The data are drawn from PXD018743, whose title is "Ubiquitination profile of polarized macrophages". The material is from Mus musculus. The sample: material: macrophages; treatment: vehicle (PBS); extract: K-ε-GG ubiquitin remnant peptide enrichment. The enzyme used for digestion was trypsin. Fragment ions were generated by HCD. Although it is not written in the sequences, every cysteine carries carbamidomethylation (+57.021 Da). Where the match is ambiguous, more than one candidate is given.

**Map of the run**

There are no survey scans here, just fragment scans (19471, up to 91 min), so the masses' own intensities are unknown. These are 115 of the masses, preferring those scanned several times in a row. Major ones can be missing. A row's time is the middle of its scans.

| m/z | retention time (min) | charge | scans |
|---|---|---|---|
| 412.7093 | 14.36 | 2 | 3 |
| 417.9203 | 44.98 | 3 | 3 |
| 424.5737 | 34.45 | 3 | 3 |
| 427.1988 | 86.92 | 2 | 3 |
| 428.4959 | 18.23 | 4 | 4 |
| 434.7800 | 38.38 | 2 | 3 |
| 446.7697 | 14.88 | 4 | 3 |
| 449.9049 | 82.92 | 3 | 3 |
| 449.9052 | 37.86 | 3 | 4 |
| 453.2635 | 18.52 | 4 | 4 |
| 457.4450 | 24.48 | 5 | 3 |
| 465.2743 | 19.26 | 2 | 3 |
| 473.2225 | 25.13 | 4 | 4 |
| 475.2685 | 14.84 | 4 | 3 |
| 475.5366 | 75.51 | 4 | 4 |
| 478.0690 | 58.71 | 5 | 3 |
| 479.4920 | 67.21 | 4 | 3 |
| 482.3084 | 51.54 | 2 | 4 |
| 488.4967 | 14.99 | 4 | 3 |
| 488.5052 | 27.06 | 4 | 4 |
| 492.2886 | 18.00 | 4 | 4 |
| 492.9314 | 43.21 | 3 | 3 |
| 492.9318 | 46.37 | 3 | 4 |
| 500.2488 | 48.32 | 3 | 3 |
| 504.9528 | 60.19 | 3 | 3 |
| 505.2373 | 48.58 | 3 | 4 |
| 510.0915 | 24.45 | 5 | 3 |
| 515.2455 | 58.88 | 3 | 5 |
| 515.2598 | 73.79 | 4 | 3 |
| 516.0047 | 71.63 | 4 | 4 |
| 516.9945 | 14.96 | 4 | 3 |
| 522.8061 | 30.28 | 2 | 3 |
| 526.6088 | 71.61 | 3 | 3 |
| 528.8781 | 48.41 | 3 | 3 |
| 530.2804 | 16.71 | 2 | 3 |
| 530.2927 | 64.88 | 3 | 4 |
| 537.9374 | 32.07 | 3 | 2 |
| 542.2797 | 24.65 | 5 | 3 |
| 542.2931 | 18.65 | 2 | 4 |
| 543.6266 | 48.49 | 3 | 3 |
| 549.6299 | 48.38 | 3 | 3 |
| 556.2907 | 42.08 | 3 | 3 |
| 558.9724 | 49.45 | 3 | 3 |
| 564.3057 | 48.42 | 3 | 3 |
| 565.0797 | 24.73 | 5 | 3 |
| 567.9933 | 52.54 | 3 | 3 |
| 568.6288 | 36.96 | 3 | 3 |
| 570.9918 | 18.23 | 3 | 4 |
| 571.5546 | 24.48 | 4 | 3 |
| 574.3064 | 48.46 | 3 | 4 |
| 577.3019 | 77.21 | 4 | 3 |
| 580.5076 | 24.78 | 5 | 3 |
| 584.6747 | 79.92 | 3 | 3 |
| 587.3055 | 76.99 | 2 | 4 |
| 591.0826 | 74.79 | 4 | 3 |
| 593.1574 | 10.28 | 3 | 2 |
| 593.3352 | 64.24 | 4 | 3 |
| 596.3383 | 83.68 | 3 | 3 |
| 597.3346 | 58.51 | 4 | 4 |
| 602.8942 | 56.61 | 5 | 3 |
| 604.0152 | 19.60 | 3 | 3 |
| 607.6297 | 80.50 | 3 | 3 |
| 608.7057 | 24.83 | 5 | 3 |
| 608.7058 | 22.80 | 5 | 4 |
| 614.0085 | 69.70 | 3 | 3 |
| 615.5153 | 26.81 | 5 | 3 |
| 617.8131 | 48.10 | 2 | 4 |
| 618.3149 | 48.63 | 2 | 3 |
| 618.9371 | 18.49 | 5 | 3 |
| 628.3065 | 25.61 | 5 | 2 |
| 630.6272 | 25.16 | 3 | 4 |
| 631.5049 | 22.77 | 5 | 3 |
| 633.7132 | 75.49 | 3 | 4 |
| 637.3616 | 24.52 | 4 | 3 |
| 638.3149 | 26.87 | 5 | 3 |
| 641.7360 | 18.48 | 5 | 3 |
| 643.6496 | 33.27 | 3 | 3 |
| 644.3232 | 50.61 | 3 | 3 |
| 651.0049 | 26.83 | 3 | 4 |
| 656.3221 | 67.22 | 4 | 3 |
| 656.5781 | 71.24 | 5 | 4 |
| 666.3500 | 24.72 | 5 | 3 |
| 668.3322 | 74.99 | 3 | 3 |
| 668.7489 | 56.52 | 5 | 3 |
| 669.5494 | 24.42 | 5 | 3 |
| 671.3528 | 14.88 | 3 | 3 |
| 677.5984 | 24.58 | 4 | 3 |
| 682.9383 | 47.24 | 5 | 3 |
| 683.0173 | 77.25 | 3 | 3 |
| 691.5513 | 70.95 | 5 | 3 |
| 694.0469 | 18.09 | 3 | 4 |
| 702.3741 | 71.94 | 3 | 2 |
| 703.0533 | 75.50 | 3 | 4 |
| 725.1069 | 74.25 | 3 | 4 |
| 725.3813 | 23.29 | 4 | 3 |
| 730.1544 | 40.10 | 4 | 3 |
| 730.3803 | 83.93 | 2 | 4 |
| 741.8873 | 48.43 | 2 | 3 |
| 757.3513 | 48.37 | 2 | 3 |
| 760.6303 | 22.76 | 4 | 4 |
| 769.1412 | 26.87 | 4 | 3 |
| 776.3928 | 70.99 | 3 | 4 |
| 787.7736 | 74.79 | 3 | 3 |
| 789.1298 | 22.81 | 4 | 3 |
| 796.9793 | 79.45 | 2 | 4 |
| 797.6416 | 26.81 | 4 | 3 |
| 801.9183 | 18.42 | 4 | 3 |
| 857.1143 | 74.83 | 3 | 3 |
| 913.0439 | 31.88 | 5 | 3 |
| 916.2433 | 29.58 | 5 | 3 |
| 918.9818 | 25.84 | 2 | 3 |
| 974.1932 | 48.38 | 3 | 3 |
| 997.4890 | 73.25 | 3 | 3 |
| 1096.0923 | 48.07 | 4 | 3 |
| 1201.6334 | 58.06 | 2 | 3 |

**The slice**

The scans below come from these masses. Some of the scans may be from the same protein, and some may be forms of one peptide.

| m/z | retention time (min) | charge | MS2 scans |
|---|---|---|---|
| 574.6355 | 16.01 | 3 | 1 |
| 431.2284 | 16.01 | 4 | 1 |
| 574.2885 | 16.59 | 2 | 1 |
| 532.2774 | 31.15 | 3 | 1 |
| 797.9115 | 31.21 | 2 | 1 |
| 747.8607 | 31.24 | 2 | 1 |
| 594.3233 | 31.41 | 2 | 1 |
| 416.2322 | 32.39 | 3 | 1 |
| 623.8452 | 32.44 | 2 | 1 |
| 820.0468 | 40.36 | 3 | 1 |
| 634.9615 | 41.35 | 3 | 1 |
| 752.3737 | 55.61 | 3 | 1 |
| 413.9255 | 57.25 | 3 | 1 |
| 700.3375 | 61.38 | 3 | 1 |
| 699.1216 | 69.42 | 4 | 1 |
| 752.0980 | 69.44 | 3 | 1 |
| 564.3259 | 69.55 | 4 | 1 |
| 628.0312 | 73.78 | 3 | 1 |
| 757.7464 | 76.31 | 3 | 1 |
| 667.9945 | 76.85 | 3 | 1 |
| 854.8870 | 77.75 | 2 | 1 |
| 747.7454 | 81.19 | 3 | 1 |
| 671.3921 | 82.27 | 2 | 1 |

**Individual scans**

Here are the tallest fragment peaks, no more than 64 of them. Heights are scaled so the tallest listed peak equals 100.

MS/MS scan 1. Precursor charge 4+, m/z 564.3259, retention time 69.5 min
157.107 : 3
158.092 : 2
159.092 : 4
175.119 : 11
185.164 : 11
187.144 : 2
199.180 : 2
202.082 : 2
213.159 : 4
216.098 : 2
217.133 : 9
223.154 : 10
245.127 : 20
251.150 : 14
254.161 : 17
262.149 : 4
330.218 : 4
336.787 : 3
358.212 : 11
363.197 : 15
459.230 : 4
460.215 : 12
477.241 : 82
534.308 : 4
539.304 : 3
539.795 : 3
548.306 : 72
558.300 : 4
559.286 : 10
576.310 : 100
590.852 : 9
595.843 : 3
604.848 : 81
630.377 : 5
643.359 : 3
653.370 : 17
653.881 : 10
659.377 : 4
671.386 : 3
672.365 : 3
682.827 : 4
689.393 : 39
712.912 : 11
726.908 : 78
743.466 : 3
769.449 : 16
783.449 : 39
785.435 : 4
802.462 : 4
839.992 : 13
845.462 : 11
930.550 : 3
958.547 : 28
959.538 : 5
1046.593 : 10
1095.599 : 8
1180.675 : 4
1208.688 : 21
Interpreted peaks:
y1 +R 175.12
y2 +S 262.15
y3 +T 363.20
y4 +N 477.24
y5 +V 576.31
y6 +I 689.39
y9 +PFI 1046.59
b2 +RP 254.16
b8 845.46
b9 +I 958.55
b10 +H 1095.60
b10++ 548.31
b11 +L 1208.69
b11++ 604.85
b12++ +P 653.37
b13++ +F 726.91
b14++ +I 783.45
b15++ +I 839.99
y1-H2O 157.11
y1-NH3 158.09
y2-NH3 245.13
y4-H2O 459.23
y4-NH3 460.22
y5-H2O 558.30
y5-NH3 559.29
y6-H2O 671.39
y6-NH3 672.37
b10-H2O++ 539.30
b10-NH3++ 539.80
b11-H2O++ 595.84
a9 930.55
int. VI-CO 185.16
int. NS 202.08
int. VI 213.16
int. NT 216.10
int. IH-CO 223.15
int. IH 251.15
int. LPF 358.21
Call: RPPPPNSVIHLPFIIVNTSR
How sure: 99%

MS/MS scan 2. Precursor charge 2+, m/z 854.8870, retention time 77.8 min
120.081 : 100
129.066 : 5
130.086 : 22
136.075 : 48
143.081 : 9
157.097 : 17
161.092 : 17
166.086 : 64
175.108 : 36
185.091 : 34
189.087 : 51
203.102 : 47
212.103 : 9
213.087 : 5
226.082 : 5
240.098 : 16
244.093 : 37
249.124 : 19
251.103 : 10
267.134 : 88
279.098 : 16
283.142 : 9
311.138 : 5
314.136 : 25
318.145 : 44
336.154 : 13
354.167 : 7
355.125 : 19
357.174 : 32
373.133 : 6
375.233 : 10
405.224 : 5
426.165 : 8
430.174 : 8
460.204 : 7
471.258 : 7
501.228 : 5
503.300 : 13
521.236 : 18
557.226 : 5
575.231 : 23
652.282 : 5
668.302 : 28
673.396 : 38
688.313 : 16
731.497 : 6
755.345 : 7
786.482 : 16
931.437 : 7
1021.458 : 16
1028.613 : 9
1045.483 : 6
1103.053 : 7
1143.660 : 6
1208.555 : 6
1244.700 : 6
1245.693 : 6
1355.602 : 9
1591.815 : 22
Interpreted peaks:
y1 +F 166.09
y2 +T 267.13
y3 +S 354.17
y4 +F 501.23
y7 +K[+114.0429]DY 1021.46
b2 +TT 203.10
b4 +EQ 460.20
b5 +D 575.23
b6 +L 688.31
b8 +K[+114.0429]D 1045.48
b9 +Y 1208.56
b10 +F 1355.60
y2-H2O 249.12
y3-H2O 336.15
b2-H2O 185.09
b3-H2O 314.14
b5-H2O 557.23
a2 175.11
int. ST-CO 161.09
int. ST 189.09
int. QD 244.09
int. DY-CO 251.10
int. DY 279.10
int. YF-CO 283.14
int. YF 311.14
int. EQD-H2O 355.13
int. QDL 357.17
int. EQD 373.13
int. DYF 426.17
int. DLK[+114.0429] 471.26
int. K[+114.0429]DY 521.24
int. K[+114.0429]DYF 668.30
immonium F 120.08
immonium Y 136.08
Call: TTEQDLK[+114.0429]DYFSTF
How sure: 99%

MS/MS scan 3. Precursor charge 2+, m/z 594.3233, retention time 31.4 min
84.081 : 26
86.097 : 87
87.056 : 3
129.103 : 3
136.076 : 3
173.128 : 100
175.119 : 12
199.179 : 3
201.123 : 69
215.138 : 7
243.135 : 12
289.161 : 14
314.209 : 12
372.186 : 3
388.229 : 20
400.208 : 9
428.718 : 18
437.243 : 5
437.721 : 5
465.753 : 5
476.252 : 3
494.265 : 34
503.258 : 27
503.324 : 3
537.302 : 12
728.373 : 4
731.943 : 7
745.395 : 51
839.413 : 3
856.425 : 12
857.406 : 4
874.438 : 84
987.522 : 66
Interpreted peaks:
y1 +R 175.12
y2 +N 289.16
y3 +V 388.23
y4 +D 503.26
y5 +K[+114.0429] 745.40
y6 +E 874.44
y6++ 437.72
y7 +I 987.52
y7++ 494.27
b2 +SL 201.12
b3 +I 314.21
y5-NH3 728.37
y6-H2O 856.43
y6-NH3 857.41
y6-H2O++ 428.72
a2 173.13
int. IE-CO 215.14
int. IE 243.14
int. EK[+114.0429] 372.19
immonium L/I 86.10
immonium N 87.06
Call: SLIEK[+114.0429]DVNR
How sure: 99%

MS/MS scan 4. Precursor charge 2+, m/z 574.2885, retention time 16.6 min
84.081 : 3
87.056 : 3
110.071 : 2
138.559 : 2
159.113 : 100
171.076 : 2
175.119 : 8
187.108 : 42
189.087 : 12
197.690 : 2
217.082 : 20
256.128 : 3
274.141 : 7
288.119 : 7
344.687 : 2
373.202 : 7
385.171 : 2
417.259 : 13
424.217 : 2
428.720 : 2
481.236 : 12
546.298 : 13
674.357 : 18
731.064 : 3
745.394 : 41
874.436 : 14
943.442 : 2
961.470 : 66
Interpreted peaks:
y1 +R 175.12
y2 +K[+114.0429] 417.26
y3 +E 546.30
y4 +Q 674.36
y5 +A 745.39
y5++ 373.20
y6 +E 874.44
y7 +S 961.47
y7++ 481.24
b2 +SV 187.11
b3 +S 274.14
y6-H2O++ 428.72
b3-H2O 256.13
b4-H2O 385.17
a2 159.11
int. SE-CO 189.09
int. SE 217.08
int. SEA 288.12
Call: SVSEAQEK[+114.0429]R
How sure: 99%

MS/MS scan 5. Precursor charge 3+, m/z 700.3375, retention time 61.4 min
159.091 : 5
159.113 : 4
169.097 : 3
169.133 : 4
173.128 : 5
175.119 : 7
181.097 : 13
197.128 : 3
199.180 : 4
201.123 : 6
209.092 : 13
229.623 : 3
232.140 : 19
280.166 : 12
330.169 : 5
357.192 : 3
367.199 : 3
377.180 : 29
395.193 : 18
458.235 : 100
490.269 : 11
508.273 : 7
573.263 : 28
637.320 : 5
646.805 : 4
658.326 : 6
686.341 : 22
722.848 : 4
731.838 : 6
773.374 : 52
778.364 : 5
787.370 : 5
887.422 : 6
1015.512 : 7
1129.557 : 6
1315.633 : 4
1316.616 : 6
Interpreted peaks:
y1 +R 175.12
y2 +G 232.14
y3++ +E 181.10
y4 +P 458.24
y4++ 229.62
y5 +D 573.26
y6 +L 686.34
y7 +S 773.37
y8 +K[+114.0429] 1015.51
y9 +N 1129.56
y10 +W 1315.63
y10++ 658.33
y11++ +E 722.85
y12++ +E 787.37
y14++ +SL 887.42
y12-H2O++ 778.36
b2-H2O 209.09
b4-H2O 395.19
b5-H2O 508.27
b6-H2O 637.32
int. PV-CO 169.13
int. SL-CO 173.13
int. PV 197.13
int. SL 201.12
immonium W 159.09
Call: EPVSLEEWNK[+114.0429]SLDPEGR
How sure: 99%

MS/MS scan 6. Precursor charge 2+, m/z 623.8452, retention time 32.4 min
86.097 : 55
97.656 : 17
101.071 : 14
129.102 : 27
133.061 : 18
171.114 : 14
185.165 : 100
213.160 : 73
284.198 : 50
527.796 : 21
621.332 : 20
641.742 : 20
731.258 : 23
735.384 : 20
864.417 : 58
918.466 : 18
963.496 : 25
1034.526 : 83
Interpreted peaks:
y5 735.38
y6 +E 864.42
y7 +V 963.50
y8 +A 1034.53
b2 +LV 213.16
b3 +A 284.20
y1-H2O 129.10
a2 185.17
int. VA 171.11
immonium L/I 86.10
immonium Q 101.07
Call: LVAVESMK[+114.0429]QK
How sure: 85%

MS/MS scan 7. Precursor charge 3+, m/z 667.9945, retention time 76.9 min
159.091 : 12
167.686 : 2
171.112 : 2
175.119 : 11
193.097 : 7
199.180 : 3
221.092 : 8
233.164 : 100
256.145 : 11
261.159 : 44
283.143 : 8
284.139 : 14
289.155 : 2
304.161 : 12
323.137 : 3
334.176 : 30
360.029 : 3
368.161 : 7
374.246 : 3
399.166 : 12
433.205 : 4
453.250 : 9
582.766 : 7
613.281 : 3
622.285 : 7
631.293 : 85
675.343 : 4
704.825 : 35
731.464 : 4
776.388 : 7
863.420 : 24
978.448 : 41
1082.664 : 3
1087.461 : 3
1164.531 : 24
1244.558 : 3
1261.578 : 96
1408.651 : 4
Interpreted peaks:
y1 +R 175.12
y2 +E 304.16
y3 +E 433.21
y4 +K[+114.0429] 675.34
y5 +T 776.39
y6 +S 863.42
y7 +D 978.45
y8 +W 1164.53
y8++ 582.77
y9 +P 1261.58
y9++ 631.29
y10 +F 1408.65
y10++ 704.83
b2 +FL 261.16
b3 +L 374.25
y9-NH3 1244.56
y9-H2O++ 622.29
a2 233.16
int. LG 171.11
int. GY-CO 193.10
int. GY 221.09
int. PW-CO 256.15
int. PW 284.14
int. LGY 334.18
int. GYF 368.16
int. PWD 399.17
immonium W 159.09
Call: FLLGYFPWDSTK[+114.0429]EER
How sure: 99%

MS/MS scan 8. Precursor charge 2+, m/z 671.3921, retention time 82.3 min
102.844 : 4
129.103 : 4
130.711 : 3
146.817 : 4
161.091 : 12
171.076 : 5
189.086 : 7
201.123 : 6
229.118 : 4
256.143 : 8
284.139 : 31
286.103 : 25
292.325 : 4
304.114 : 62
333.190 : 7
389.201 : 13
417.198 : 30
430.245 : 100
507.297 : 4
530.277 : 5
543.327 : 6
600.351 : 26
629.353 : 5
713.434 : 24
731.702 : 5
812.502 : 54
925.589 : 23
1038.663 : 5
Interpreted peaks:
y2 +WK 333.19
y3 +P 430.25
y4 +L 543.33
y5 +G 600.35
y6 +L 713.43
y7 +V 812.50
y8 +I 925.59
y9 +L 1038.66
b2 +TS 189.09
b3 +D 304.11
b4 +L 417.20
b5 +I 530.28
b6 +V 629.35
y1-H2O 129.10
b2-H2O 171.08
b3-H2O 286.10
a2 161.09
a4 389.20
int. DL-CO 201.12
int. DL 229.12
int. PW-CO 256.14
int. PW 284.14
Call: TSDLIVLGLPWK
How sure: 99%

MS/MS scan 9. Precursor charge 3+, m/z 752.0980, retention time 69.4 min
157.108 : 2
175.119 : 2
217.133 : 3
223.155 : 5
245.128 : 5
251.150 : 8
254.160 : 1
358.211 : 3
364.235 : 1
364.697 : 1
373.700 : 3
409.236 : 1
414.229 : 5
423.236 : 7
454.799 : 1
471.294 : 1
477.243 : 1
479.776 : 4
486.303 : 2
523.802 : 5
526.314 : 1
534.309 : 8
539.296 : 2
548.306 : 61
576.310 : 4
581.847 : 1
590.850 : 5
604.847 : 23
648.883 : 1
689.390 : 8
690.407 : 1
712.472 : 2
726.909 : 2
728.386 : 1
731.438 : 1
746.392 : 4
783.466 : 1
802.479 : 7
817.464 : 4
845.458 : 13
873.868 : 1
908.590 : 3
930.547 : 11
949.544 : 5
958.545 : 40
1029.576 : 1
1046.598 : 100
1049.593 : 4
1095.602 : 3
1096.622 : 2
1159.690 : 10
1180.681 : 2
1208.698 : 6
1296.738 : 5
The same neutral mass as scan 1, in a different charge state and at about the same time. The peaks in common include that scan's b11, b11++, b13++, y1, y4, y5, y6 and y9.
Interpreted peaks:
y1 +R 175.12
y4 +NTS 477.24
y5 +V 576.31
y6 +I 689.39
y7 +I 802.48
y8 +F 949.54
y9 +P 1046.60
y9++ 523.80
y10 +L 1159.69
y11 +H 1296.74
y19++ 1049.59
b2 +RP 254.16
b7 746.39
b7++ 373.70
b8 +V 845.46
b8++ 423.24
b9 +I 958.55
b9++ 479.78
b10 +H 1095.60
b10++ 548.31
b11 +L 1208.70
b11++ 604.85
b13++ +PF 726.91
y1-H2O 157.11
y2-NH3 245.13
y9-NH3 1029.58
b7-H2O 728.39
b7-H2O++ 364.70
b8-H2O++ 414.23
b10-H2O++ 539.30
a8 817.46
a9 930.55
int. IH-CO 223.16
int. IH 251.15
int. LPF 358.21
int. IHL 364.24
int. LPFI 471.29
Call: RPPPPNSVIHLPFIIVNTSR
How sure: 99%

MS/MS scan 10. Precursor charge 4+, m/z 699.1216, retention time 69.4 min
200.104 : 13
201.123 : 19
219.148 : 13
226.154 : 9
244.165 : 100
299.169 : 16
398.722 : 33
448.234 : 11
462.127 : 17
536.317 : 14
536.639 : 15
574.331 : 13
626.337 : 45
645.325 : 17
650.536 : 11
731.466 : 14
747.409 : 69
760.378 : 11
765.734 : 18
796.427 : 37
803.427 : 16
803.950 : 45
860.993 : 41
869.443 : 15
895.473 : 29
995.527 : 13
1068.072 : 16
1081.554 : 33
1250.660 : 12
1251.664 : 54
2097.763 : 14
Interpreted peaks:
y2 +PK 244.17
y6 645.33
y8 +HI 895.47
y8++ 448.23
y10 +SV 1081.55
y12 +GI 1251.66
y12++ 626.34
y13++ +K[+114.0429] 747.41
y14++ +I 803.95
b3 +VAQ 299.17
y2-H2O 226.15
int. AQ 200.10
int. SL 201.12
int. CGED 462.13
Call: VAQSLCGEDLIIK[+114.0429]GISVHISNAEPK as its M+1 isotope
How sure: 90%

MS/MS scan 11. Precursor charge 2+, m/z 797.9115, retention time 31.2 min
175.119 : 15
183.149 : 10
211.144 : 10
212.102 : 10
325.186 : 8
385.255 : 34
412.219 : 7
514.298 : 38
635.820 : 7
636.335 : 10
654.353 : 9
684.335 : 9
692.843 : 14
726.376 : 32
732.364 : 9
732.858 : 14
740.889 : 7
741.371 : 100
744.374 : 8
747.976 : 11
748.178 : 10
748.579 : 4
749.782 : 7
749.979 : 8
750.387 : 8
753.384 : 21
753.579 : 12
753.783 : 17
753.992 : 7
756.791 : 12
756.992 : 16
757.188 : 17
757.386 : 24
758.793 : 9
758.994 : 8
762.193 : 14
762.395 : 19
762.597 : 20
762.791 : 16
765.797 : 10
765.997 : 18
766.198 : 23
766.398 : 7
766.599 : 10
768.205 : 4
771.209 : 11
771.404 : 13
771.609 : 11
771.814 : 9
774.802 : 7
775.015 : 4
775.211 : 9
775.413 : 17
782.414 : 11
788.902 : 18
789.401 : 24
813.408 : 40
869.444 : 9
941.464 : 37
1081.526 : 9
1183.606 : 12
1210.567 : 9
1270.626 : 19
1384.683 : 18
Interpreted peaks:
y1 +R 175.12
y3 +PL 385.26
y4 +E 514.30
y6 +PD 726.38
y7 +S 813.41
y8 +Q 941.46
y9 +K[+114.0429] 1183.61
y10 +S 1270.63
y10++ 635.82
y11 +N 1384.68
y11++ 692.84
y12++ +P 741.37
b2 +LP 211.14
b3 +N 325.19
b4 +S 412.22
b5 +K[+114.0429] 654.35
b6 +Q 782.41
b7 +S 869.44
b9 +PD 1081.53
b10 +E 1210.57
y11-NH3++ 684.34
y12-H2O++ 732.36
y12-NH3++ 732.86
a2 183.15
precursor-H2O++ 788.90
precursor-NH3++ 789.40
int. PN 212.10
Call: LPNSK[+114.0429]QSPDEPLR
How sure: 99%

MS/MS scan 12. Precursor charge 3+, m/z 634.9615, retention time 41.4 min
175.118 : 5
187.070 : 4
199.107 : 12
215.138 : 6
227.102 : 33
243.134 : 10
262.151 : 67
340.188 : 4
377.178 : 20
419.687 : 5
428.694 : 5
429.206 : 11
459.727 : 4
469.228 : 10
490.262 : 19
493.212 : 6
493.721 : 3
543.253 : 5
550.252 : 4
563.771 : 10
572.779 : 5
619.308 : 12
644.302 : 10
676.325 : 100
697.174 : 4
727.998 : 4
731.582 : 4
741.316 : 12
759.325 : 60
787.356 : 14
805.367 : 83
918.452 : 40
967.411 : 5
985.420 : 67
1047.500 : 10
Interpreted peaks:
y1 +R 175.12
y2 +S 262.15
y3 +D 377.18
y4 +L 490.26
y5 +E 619.31
y6 +G 676.33
y7 +E 805.37
y8 +L 918.45
y8++ 459.73
y9 +E 1047.50
y10++ +P 572.78
b3 +K[+114.0429]GE 429.21
b5 +GG 543.25
b6 +T 644.30
b7 +D 759.33
b8++ +P 428.69
b9 +E 985.42
b9++ 493.21
y7-H2O 787.36
y10-H2O++ 563.77
b7-H2O 741.32
b8-H2O++ 419.69
b9-H2O 967.41
int. GE 187.07
int. PE-CO 199.11
int. EL-CO 215.14
int. PE 227.10
int. EL 243.13
int. PEL 340.19
int. PELE 469.23
Call: K[+114.0429]GEGGTDPELEGELDSR
How sure: 99%

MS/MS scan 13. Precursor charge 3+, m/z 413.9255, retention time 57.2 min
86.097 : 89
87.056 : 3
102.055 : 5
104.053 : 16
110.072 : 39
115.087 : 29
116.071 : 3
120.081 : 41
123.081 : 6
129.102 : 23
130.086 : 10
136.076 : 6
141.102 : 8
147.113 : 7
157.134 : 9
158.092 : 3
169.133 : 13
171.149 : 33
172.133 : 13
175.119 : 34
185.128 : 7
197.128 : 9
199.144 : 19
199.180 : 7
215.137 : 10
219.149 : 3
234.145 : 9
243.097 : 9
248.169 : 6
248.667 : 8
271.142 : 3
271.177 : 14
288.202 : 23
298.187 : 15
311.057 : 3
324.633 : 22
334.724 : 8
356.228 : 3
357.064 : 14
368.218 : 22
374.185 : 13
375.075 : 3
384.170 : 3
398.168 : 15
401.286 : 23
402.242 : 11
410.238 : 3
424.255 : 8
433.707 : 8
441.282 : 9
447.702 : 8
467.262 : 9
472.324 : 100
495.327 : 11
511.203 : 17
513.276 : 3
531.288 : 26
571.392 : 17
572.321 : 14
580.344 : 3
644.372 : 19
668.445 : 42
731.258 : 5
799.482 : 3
Interpreted peaks:
y1 +R 175.12
y2 +L 288.20
y3 +L 401.29
y4 +A 472.32
y5 +V 571.39
y6 +P 668.45
y6++ 334.72
y7 +M 799.48
b2 +VV 199.14
b3 +K[+114.0429] 441.28
b4 +M 572.32
y1-NH3 158.09
y2-NH3 271.18
b3-NH3 424.26
a2 171.15
int. AL-CO 157.13
int. PV-CO 169.13
int. AL 185.13
int. PV 197.13
int. K[+114.0429]M 374.19
immonium L/I 86.10
immonium M 104.05
Call: VVK[+114.0429]MPVALLR
How sure: 99%

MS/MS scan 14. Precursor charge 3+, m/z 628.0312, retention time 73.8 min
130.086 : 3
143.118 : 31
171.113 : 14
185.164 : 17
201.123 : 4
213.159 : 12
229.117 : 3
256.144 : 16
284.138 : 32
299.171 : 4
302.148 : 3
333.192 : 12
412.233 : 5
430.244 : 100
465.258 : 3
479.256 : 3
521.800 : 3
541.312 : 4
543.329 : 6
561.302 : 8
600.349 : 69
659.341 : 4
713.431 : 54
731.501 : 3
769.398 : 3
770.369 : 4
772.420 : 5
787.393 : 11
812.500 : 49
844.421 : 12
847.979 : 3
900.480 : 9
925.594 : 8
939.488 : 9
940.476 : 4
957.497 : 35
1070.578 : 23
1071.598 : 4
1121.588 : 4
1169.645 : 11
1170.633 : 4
Against scan 8, the neutral mass is about 540.30 Da heavier. Shared peaks include that scan's y2, y3, y4, y5, y6, y7 and y8. Shifted by that mass: that scan's b3 to 844.42 (b7 here), b4 to 957.50 (b8 here), b5 to 1070.58 (b9 here), b6 to 1169.65 (b10 here).
Interpreted peaks:
y2 +WK 333.19
y3 +P 430.24
y4 +L 543.33
y5 +G 600.35
y6 +L 713.43
y7 +V 812.50
y8 +I 925.59
b2 +AV 171.11
b3 +Q 299.17
b4 +K[+114.0429] 541.31
b7 +TSD 844.42
b8 +L 957.50
b8++ 479.26
b9 +I 1070.58
b10 +V 1169.65
y1-NH3 130.09
y3-H2O 412.23
y14-NH3++ 847.98
b8-H2O 939.49
b8-NH3 940.48
a2 143.12
int. IV-CO 185.16
int. DL-CO 201.12
int. IV 213.16
int. DL 229.12
int. PW-CO 256.14
int. PW 284.14
Call: AVQK[+114.0429]TSDLIVLGLPWK
How sure: 99%

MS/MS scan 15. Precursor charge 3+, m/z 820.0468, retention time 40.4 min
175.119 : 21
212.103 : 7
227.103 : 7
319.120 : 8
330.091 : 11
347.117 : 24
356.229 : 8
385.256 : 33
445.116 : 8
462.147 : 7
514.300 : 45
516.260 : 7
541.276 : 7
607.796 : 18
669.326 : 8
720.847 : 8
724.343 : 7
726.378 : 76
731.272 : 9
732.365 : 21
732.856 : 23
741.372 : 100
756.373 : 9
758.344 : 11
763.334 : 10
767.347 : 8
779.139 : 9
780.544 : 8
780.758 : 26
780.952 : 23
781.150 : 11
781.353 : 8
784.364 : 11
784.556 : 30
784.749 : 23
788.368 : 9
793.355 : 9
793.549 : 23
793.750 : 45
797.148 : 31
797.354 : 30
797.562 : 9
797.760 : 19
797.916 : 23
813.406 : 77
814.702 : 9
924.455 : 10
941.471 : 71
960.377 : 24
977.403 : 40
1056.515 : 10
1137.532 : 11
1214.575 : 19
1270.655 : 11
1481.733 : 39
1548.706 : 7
Relative to scan 11, the neutral mass is about 863.31 Da heavier. Recurring here: scan 11's y1, y3, y4, y6, y7, y8 and y12++.
Interpreted peaks:
y1 +R 175.12
y3 +PL 385.26
y4 +E 514.30
y6 +PD 726.38
y7 +S 813.41
y8 +Q 941.47
y10 +SK[+114.0429] 1270.66
y12 +PN 1481.73
y12++ 741.37
y13++ +L 797.92
y16++ +DCK[+114.0429] 1056.52
b2 +WC 347.12
b3 +D 462.15
b6 +CK[+114.0429]L 977.40
y8-NH3 924.46
y12-H2O++ 732.37
y12-NH3++ 732.86
b6-NH3 960.38
a2 319.12
int. PN 212.10
int. EP 227.10
int. K[+114.0429]L 356.23
int. CK[+114.0429]L 516.26
int. PNSK[+114.0429] 541.28
Call: WCDCK[+114.0429]LPNSK[+114.0429]QSPDEPLR
How sure: 90%

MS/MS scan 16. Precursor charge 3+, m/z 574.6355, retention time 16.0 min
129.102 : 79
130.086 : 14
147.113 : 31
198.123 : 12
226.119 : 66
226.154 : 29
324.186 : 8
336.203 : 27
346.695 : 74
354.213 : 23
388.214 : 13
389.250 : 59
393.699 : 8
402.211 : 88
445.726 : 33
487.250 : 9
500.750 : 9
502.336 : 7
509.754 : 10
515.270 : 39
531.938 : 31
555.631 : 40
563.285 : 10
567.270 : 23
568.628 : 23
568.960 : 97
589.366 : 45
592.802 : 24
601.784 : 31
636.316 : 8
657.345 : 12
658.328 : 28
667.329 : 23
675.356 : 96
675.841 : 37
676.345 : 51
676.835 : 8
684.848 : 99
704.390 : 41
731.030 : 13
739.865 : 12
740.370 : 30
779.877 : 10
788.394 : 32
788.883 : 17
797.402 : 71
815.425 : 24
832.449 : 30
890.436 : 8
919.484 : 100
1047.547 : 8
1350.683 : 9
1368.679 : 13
Interpreted peaks:
y1 +K 147.11
y2 +K[+114.0429] 389.25
y3 +L 502.34
y4 +S 589.37
y5 +D 704.39
y6 +Q 832.45
y7 +S 919.48
y8 +Q 1047.55
y9++ +H 592.80
y10++ +S 636.32
y11 +P 1368.68
y11++ 684.85
y13++ +PQ 797.40
y13+++ 531.94
b2 +KP 226.15
b3 +Q 354.21
b6 +PSH 675.36
b7++ +Q 402.21
b8 +S 890.44
b8++ 445.73
b9++ +Q 509.75
b10++ +D 567.27
b12++ +SL 667.33
b13++ +K[+114.0429] 788.39
y1-H2O 129.10
y1-NH3 130.09
y6-NH3 815.43
y8-H2O++ 515.27
y11-H2O 1350.68
y11-H2O++ 675.84
y12-H2O++ 739.87
y12-NH3++ 740.37
y13-NH3++ 788.88
b3-H2O 336.20
b6-H2O 657.35
b6-NH3 658.33
b7-NH3++ 393.70
b9-H2O++ 500.75
b11-H2O++ 601.78
b13-NH3++ 779.88
precursor-H2O+++ 568.63
precursor-NH3+++ 568.96
int. PQ-CO 198.12
int. PQ 226.12
y11-H2O++ M+1 676.35
Call: KPQPSHQSQDSLK[+114.0429]K
How sure: 99%

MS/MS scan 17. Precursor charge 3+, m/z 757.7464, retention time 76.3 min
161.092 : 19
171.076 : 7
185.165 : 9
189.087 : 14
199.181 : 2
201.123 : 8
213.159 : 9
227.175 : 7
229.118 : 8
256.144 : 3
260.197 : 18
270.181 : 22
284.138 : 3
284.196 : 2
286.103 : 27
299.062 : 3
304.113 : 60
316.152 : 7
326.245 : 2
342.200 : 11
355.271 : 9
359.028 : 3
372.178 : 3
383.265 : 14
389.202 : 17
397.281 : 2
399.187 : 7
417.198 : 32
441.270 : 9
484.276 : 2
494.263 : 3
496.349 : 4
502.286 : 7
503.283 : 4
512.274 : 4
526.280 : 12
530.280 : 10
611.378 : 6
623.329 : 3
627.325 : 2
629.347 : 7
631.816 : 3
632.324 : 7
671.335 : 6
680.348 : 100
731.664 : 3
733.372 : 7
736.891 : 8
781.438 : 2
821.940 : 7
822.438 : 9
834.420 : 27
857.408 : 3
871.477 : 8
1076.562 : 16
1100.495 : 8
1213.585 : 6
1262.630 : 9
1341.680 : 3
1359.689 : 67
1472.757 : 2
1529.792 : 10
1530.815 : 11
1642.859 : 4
Against scan 8, the neutral mass is about 929.45 Da heavier. Shared peaks include that scan's b2, b3, b4, b5 and b6. Moved by the same mass: scan 8's y2 to 1262.63 (y9 here), y3 to 1359.69 (y10 here), y4 to 1472.76 (y11 here), y5 to 1529.79 (y12 here), y6 to 1642.86 (y13 here).
Interpreted peaks:
y2 +LK 260.20
y4 +QD 503.28
y5 +E 632.32
y6 +T 733.37
y7 +T 834.42
y8 +K[+114.0429] 1076.56
y9 +W 1262.63
y9++ 631.82
y10 +P 1359.69
y10++ 680.35
y11 +L 1472.76
y11++ 736.89
y12 +G 1529.79
y13 +L 1642.86
y13++ 821.94
y14++ +V 871.48
b2 +TS 189.09
b3 +D 304.11
b4 +L 417.20
b5 +I 530.28
b6 +V 629.35
y10-H2O 1341.68
y10-H2O++ 671.34
b2-H2O 171.08
b3-H2O 286.10
b4-H2O 399.19
b5-H2O 512.27
b8-H2O 781.44
a2 161.09
a4 389.20
a5 502.29
int. IV-CO 185.17
int. LI-CO 199.18
int. DL-CO 201.12
int. IV 213.16
int. LI 227.18
int. DL 229.12
int. PW-CO 256.14
int. VLG 270.18
int. PW 284.14
int. LGL 284.20
int. SDL 316.15
int. LIV 326.25
int. DLI 342.20
int. IVLG 383.27
int. DLIV 441.27
int. PWK[+114.0429] 526.28
int. PWK[+114.0429]T 627.33
int. PWK[+114.0429]TTE 857.41
y13++ M+1 822.44
Call: TSDLIVLGLPWK[+114.0429]TTEQDLK
How sure: 99%

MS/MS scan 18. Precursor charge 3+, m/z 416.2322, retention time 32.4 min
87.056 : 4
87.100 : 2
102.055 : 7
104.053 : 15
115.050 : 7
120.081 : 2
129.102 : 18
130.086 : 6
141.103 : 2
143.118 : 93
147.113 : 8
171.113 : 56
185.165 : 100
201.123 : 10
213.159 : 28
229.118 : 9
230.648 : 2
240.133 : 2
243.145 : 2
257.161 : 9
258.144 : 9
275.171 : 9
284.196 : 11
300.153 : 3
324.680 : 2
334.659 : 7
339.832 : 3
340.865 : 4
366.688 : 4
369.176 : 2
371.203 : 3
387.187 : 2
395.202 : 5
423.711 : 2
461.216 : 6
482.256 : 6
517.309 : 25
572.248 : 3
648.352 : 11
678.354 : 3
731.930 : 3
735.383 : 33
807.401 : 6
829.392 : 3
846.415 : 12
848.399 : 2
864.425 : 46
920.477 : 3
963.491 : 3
The same neutral mass as scan 6, at another charge and at about the same time. Recurring here: scan 6's b2, b3, y5, y6 and y7.
Interpreted peaks:
y1 +K 147.11
y2 +Q 275.17
y3 +K[+114.0429] 517.31
y4 +M 648.35
y4++ 324.68
y5 +S 735.38
y6 +E 864.43
y7 +V 963.49
y7++ 482.26
b2 +LV 213.16
b3 +A 284.20
y1-H2O 129.10
y1-NH3 130.09
y2-H2O 257.16
y2-NH3 258.14
y6-H2O 846.42
y6-H2O++ 423.71
a2 185.17
int. VA-CO 143.12
int. VA 171.11
int. VE-CO 201.12
int. VE 229.12
int. AVE 300.15
int. K[+114.0429]Q 371.20
int. AVES 387.19
int. SMK[+114.0429] 461.22
immonium E 102.06
immonium M 104.05
Call: LVAVESMK[+114.0429]QK
How sure: 99%

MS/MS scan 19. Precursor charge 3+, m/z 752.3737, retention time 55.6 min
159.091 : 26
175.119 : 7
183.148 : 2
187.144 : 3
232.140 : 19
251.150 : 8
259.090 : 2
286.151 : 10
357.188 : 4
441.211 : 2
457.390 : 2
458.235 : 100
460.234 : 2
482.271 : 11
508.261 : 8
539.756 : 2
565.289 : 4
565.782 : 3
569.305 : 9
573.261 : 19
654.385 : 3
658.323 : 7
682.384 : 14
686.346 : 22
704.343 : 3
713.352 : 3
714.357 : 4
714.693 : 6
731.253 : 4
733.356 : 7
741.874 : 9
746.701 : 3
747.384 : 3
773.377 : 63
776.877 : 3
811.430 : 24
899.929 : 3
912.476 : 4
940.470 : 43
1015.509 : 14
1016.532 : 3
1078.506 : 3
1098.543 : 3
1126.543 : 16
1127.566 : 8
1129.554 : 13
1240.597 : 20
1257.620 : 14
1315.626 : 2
Against scan 5, this peptide measures about 156.11 Da heavier. Recurring here: scan 5's y4, y5, y6, y7, y8, y9, y10 and y10++.
Interpreted peaks:
y1 +R 175.12
y2 +G 232.14
y4 +PE 458.24
y5 +D 573.26
y6 +L 686.35
y7 +S 773.38
y8 +K[+114.0429] 1015.51
y8++ 508.26
y9 +N 1129.55
y10 +W 1315.63
y10++ 658.32
b2 +RE 286.15
b4 +PV 482.27
b5 +S 569.31
b6 +L 682.38
b7 +E 811.43
b8 +E 940.47
b9 +W 1126.54
b10 +N 1240.60
b11++ +K[+114.0429] 741.87
y4-NH3 441.21
b11-NH3++ 733.36
b12-NH3++ 776.88
a8 912.48
precursor-NH3+++ 746.70
int. EE 259.09
int. NK[+114.0429] 357.19
immonium W 159.09
Call: REPVSLEEWNK[+114.0429]SLDPEGR
How sure: 99%

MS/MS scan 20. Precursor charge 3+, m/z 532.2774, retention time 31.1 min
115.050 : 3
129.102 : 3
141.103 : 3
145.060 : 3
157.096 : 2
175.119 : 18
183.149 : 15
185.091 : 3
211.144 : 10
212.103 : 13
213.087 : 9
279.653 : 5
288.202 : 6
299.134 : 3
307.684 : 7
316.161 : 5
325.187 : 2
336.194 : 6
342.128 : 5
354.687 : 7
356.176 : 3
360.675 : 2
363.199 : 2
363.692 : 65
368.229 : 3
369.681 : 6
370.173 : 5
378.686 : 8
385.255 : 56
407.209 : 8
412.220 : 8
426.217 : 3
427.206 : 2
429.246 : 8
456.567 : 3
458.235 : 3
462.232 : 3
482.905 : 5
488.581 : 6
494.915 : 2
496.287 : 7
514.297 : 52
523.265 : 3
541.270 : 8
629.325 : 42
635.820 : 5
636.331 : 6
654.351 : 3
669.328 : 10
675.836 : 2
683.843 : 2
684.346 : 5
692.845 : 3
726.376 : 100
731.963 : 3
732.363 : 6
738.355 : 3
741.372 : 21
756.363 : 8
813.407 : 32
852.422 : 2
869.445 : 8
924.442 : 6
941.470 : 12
Same neutral mass as scan 11, at another charge and at about the same time. Shared peaks include scan 11's y3, y4, y6, y7, y8, y10++, y11++ and y12++.
Interpreted peaks:
y1 +R 175.12
y2 +L 288.20
y3 +P 385.26
y4 +E 514.30
y5 +D 629.33
y6 +P 726.38
y6++ 363.69
y7 +S 813.41
y7++ 407.21
y8 +Q 941.47
y10++ +SK[+114.0429] 635.82
y11++ +N 692.85
y12++ +P 741.37
b2 +LP 211.14
b3 +N 325.19
b4 +S 412.22
b5 +K[+114.0429] 654.35
b7 +QS 869.45
b9++ +PD 541.27
y3-NH3 368.23
y4-H2O 496.29
y6-H2O++ 354.69
y8-NH3 924.44
y8-H2O++ 462.23
y11-H2O++ 683.84
y12-H2O++ 732.36
b7-NH3 852.42
b7-H2O++ 426.22
a2 183.15
int. SP-CO 157.10
int. SP 185.09
int. PN 212.10
int. PD 213.09
int. PNS 299.13
int. PDE 342.13
int. SK[+114.0429]Q 458.24
int. PNSK[+114.0429]Q 669.33
int. PNSK[+114.0429]QS 756.36
Call: LPNSK[+114.0429]QSPDEPLR
How sure: 99%

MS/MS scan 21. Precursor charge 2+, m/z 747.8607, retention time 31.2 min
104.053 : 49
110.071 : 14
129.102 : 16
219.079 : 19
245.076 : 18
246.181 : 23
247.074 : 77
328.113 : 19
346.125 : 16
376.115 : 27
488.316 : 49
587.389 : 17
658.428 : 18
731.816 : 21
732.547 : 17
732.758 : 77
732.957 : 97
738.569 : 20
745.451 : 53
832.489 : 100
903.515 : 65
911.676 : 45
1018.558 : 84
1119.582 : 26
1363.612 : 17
Interpreted peaks:
y2 +VK 246.18
y3 +K[+114.0429] 488.32
y4 +V 587.39
y5 +A 658.43
y6 +S 745.45
y7 +S 832.49
y8 +A 903.52
y9 +D 1018.56
y10 +T 1119.58
b2 +MD 247.07
b3 +E 376.12
y1-H2O 129.10
a2 219.08
int. DE 245.08
int. DET-H2O 328.11
int. DET 346.13
immonium M 104.05
Call: MDETDASSAVK[+114.0429]VK
How sure: 99%

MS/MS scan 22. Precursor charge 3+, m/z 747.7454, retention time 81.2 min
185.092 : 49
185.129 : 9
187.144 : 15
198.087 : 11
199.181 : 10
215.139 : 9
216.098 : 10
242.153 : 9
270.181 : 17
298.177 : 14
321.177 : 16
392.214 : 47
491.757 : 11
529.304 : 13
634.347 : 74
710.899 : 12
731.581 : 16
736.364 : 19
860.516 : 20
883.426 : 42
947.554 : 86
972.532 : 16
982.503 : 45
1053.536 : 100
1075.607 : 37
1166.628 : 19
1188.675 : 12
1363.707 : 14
Interpreted peaks:
y3 +SSK 321.18
y4 +A 392.21
y5 +K[+114.0429] 634.35
y7 +LL 860.52
y8 +S 947.55
y9 +Q 1075.61
y10 +L 1188.68
y17++ 972.53
b2 +[+42.0106]-AA 185.09
b3 +L 298.18
b7 736.36
b8 +F 883.43
b9 +V 982.50
b9++ 491.76
b10 +A 1053.54
b11 +L 1166.63
y9-H2O++ 529.30
b13-H2O 1363.71
a3 270.18
int. AL 185.13
int. LT-CO 187.14
int. QS-H2O 198.09
int. LT 215.14
int. QS 216.10
Call: [+42.0106]-AALTAEHFVALQSLLK[+114.0429]ASSK
How sure: 99%

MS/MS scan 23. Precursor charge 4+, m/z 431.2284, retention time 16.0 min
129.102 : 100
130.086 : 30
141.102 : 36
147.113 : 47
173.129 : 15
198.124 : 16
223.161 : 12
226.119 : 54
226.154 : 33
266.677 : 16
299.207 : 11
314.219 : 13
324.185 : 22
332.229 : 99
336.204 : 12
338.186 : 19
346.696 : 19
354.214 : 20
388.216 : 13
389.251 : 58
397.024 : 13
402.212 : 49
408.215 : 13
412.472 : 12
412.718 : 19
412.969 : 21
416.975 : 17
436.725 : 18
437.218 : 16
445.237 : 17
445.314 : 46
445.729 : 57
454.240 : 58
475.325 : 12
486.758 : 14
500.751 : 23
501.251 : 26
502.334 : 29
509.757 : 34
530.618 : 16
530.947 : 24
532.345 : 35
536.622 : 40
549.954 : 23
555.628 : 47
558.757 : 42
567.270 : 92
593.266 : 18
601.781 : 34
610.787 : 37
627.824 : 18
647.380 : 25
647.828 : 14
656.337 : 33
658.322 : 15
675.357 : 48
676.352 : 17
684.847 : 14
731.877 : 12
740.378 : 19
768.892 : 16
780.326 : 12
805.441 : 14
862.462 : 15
Same neutral mass as scan 16, in a different charge state and at about the same time. Shared peaks include scan 16's b7++, b8++, b9++, b10++, y1, y2, y3 and y11++.
Interpreted peaks:
y1 +K 147.11
y2 +K[+114.0429] 389.25
y3 +L 502.33
y11++ 684.85
b2 +KP 226.15
b3 +Q 354.21
b6 +PSH 675.36
b6++ 338.19
b7++ +Q 402.21
b8++ +S 445.73
b9++ +Q 509.76
b10++ +D 567.27
b11++ +S 610.79
y1-H2O 129.10
y1-NH3 130.09
y6-NH3++ 408.22
b3-H2O 336.20
b8-H2O++ 436.73
b8-NH3++ 437.22
b9-H2O++ 500.75
b10-NH3++ 558.76
b11-H2O++ 601.78
int. PQ-CO 198.12
int. PQ 226.12
b9-H2O++ M+1 501.25
Call: KPQPSHQSQDSLK[+114.0429]K
How sure: 98%

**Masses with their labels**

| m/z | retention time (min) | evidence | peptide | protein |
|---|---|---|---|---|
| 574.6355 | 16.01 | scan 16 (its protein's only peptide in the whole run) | KPQPSHQSQDSLK[+114.0429]K | Ms4a6d (rests on one peptide) |
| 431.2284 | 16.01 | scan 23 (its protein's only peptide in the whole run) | KPQPSHQSQDSLK[+114.0429]K | Ms4a6d (rests on one peptide) |
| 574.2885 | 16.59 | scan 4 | SVSEAQEK[+114.0429]R | Tbc1d15 |
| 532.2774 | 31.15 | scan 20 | LPNSK[+114.0429]QSPDEPLR | Tardbp |
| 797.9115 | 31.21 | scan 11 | LPNSK[+114.0429]QSPDEPLR | Tardbp |
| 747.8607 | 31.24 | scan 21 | MDETDASSAVK[+114.0429]VK | Tardbp |
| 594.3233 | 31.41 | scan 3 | SLIEK[+114.0429]DVNR | Tbc1d15 |
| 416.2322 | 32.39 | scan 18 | LVAVESMK[+114.0429]QK | Tbc1d15 |
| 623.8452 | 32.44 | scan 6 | LVAVESMK[+114.0429]QK | Tbc1d15 |
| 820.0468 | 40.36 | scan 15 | WCDCK[+114.0429]LPNSK[+114.0429]QSPDEPLR | Tardbp |
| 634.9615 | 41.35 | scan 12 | K[+114.0429]GEGGTDPELEGELDSR | Anapc2 |
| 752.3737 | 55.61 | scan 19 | REPVSLEEWNK[+114.0429]SLDPEGR | Tbc1d15 |
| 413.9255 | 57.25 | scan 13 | VVK[+114.0429]MPVALLR | Anapc2 |
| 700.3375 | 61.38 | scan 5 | EPVSLEEWNK[+114.0429]SLDPEGR | Tbc1d15 |
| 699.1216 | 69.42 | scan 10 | VAQSLCGEDLIIK[+114.0429]GISVHISNAEPK as its M+1 isotope | Tardbp |
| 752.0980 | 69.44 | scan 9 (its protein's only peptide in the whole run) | RPPPPNSVIHLPFIIVNTSR | Tfdp1 (rests on one peptide) |
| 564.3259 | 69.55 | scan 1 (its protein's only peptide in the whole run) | RPPPPNSVIHLPFIIVNTSR | Tfdp1 (rests on one peptide) |
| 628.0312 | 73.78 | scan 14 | AVQK[+114.0429]TSDLIVLGLPWK | Tardbp |
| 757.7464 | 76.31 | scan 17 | TSDLIVLGLPWK[+114.0429]TTEQDLK | Tardbp |
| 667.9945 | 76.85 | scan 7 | FLLGYFPWDSTK[+114.0429]EER | Tbc1d15 |
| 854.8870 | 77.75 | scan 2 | TTEQDLK[+114.0429]DYFSTF | Tardbp |
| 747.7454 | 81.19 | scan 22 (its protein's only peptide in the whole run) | [+42.0106]-AALTAEHFVALQSLLK[+114.0429]ASSK | Commd9 (rests on one peptide) |
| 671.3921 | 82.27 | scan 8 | TSDLIVLGLPWK | Tardbp |

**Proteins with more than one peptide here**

- Scans 2, 8, 10, 11, 14, 15, 17, 20 and 21: 8 peptides of TAR DNA-binding protein 43 (Tardbp, Q921F2). These scans cover residues 85-97, 99-127, 172-189 and 239-263 of its 414 residues.
- Scans 3, 4, 5, 6, 7, 18 and 19: 6 peptides of TBC1 domain family member 15 (Tbc1d15, Q9CXF4). These scans cover residues 297-324, 341-355, 375-383 and 392-400 of its 671 residues.
- Scans 12 and 13: 2 peptides of Anaphase-promoting complex subunit 2 (Anapc2, Q8BZQ7). These scans cover residues 205-221 and 699-708 of its 837 residues.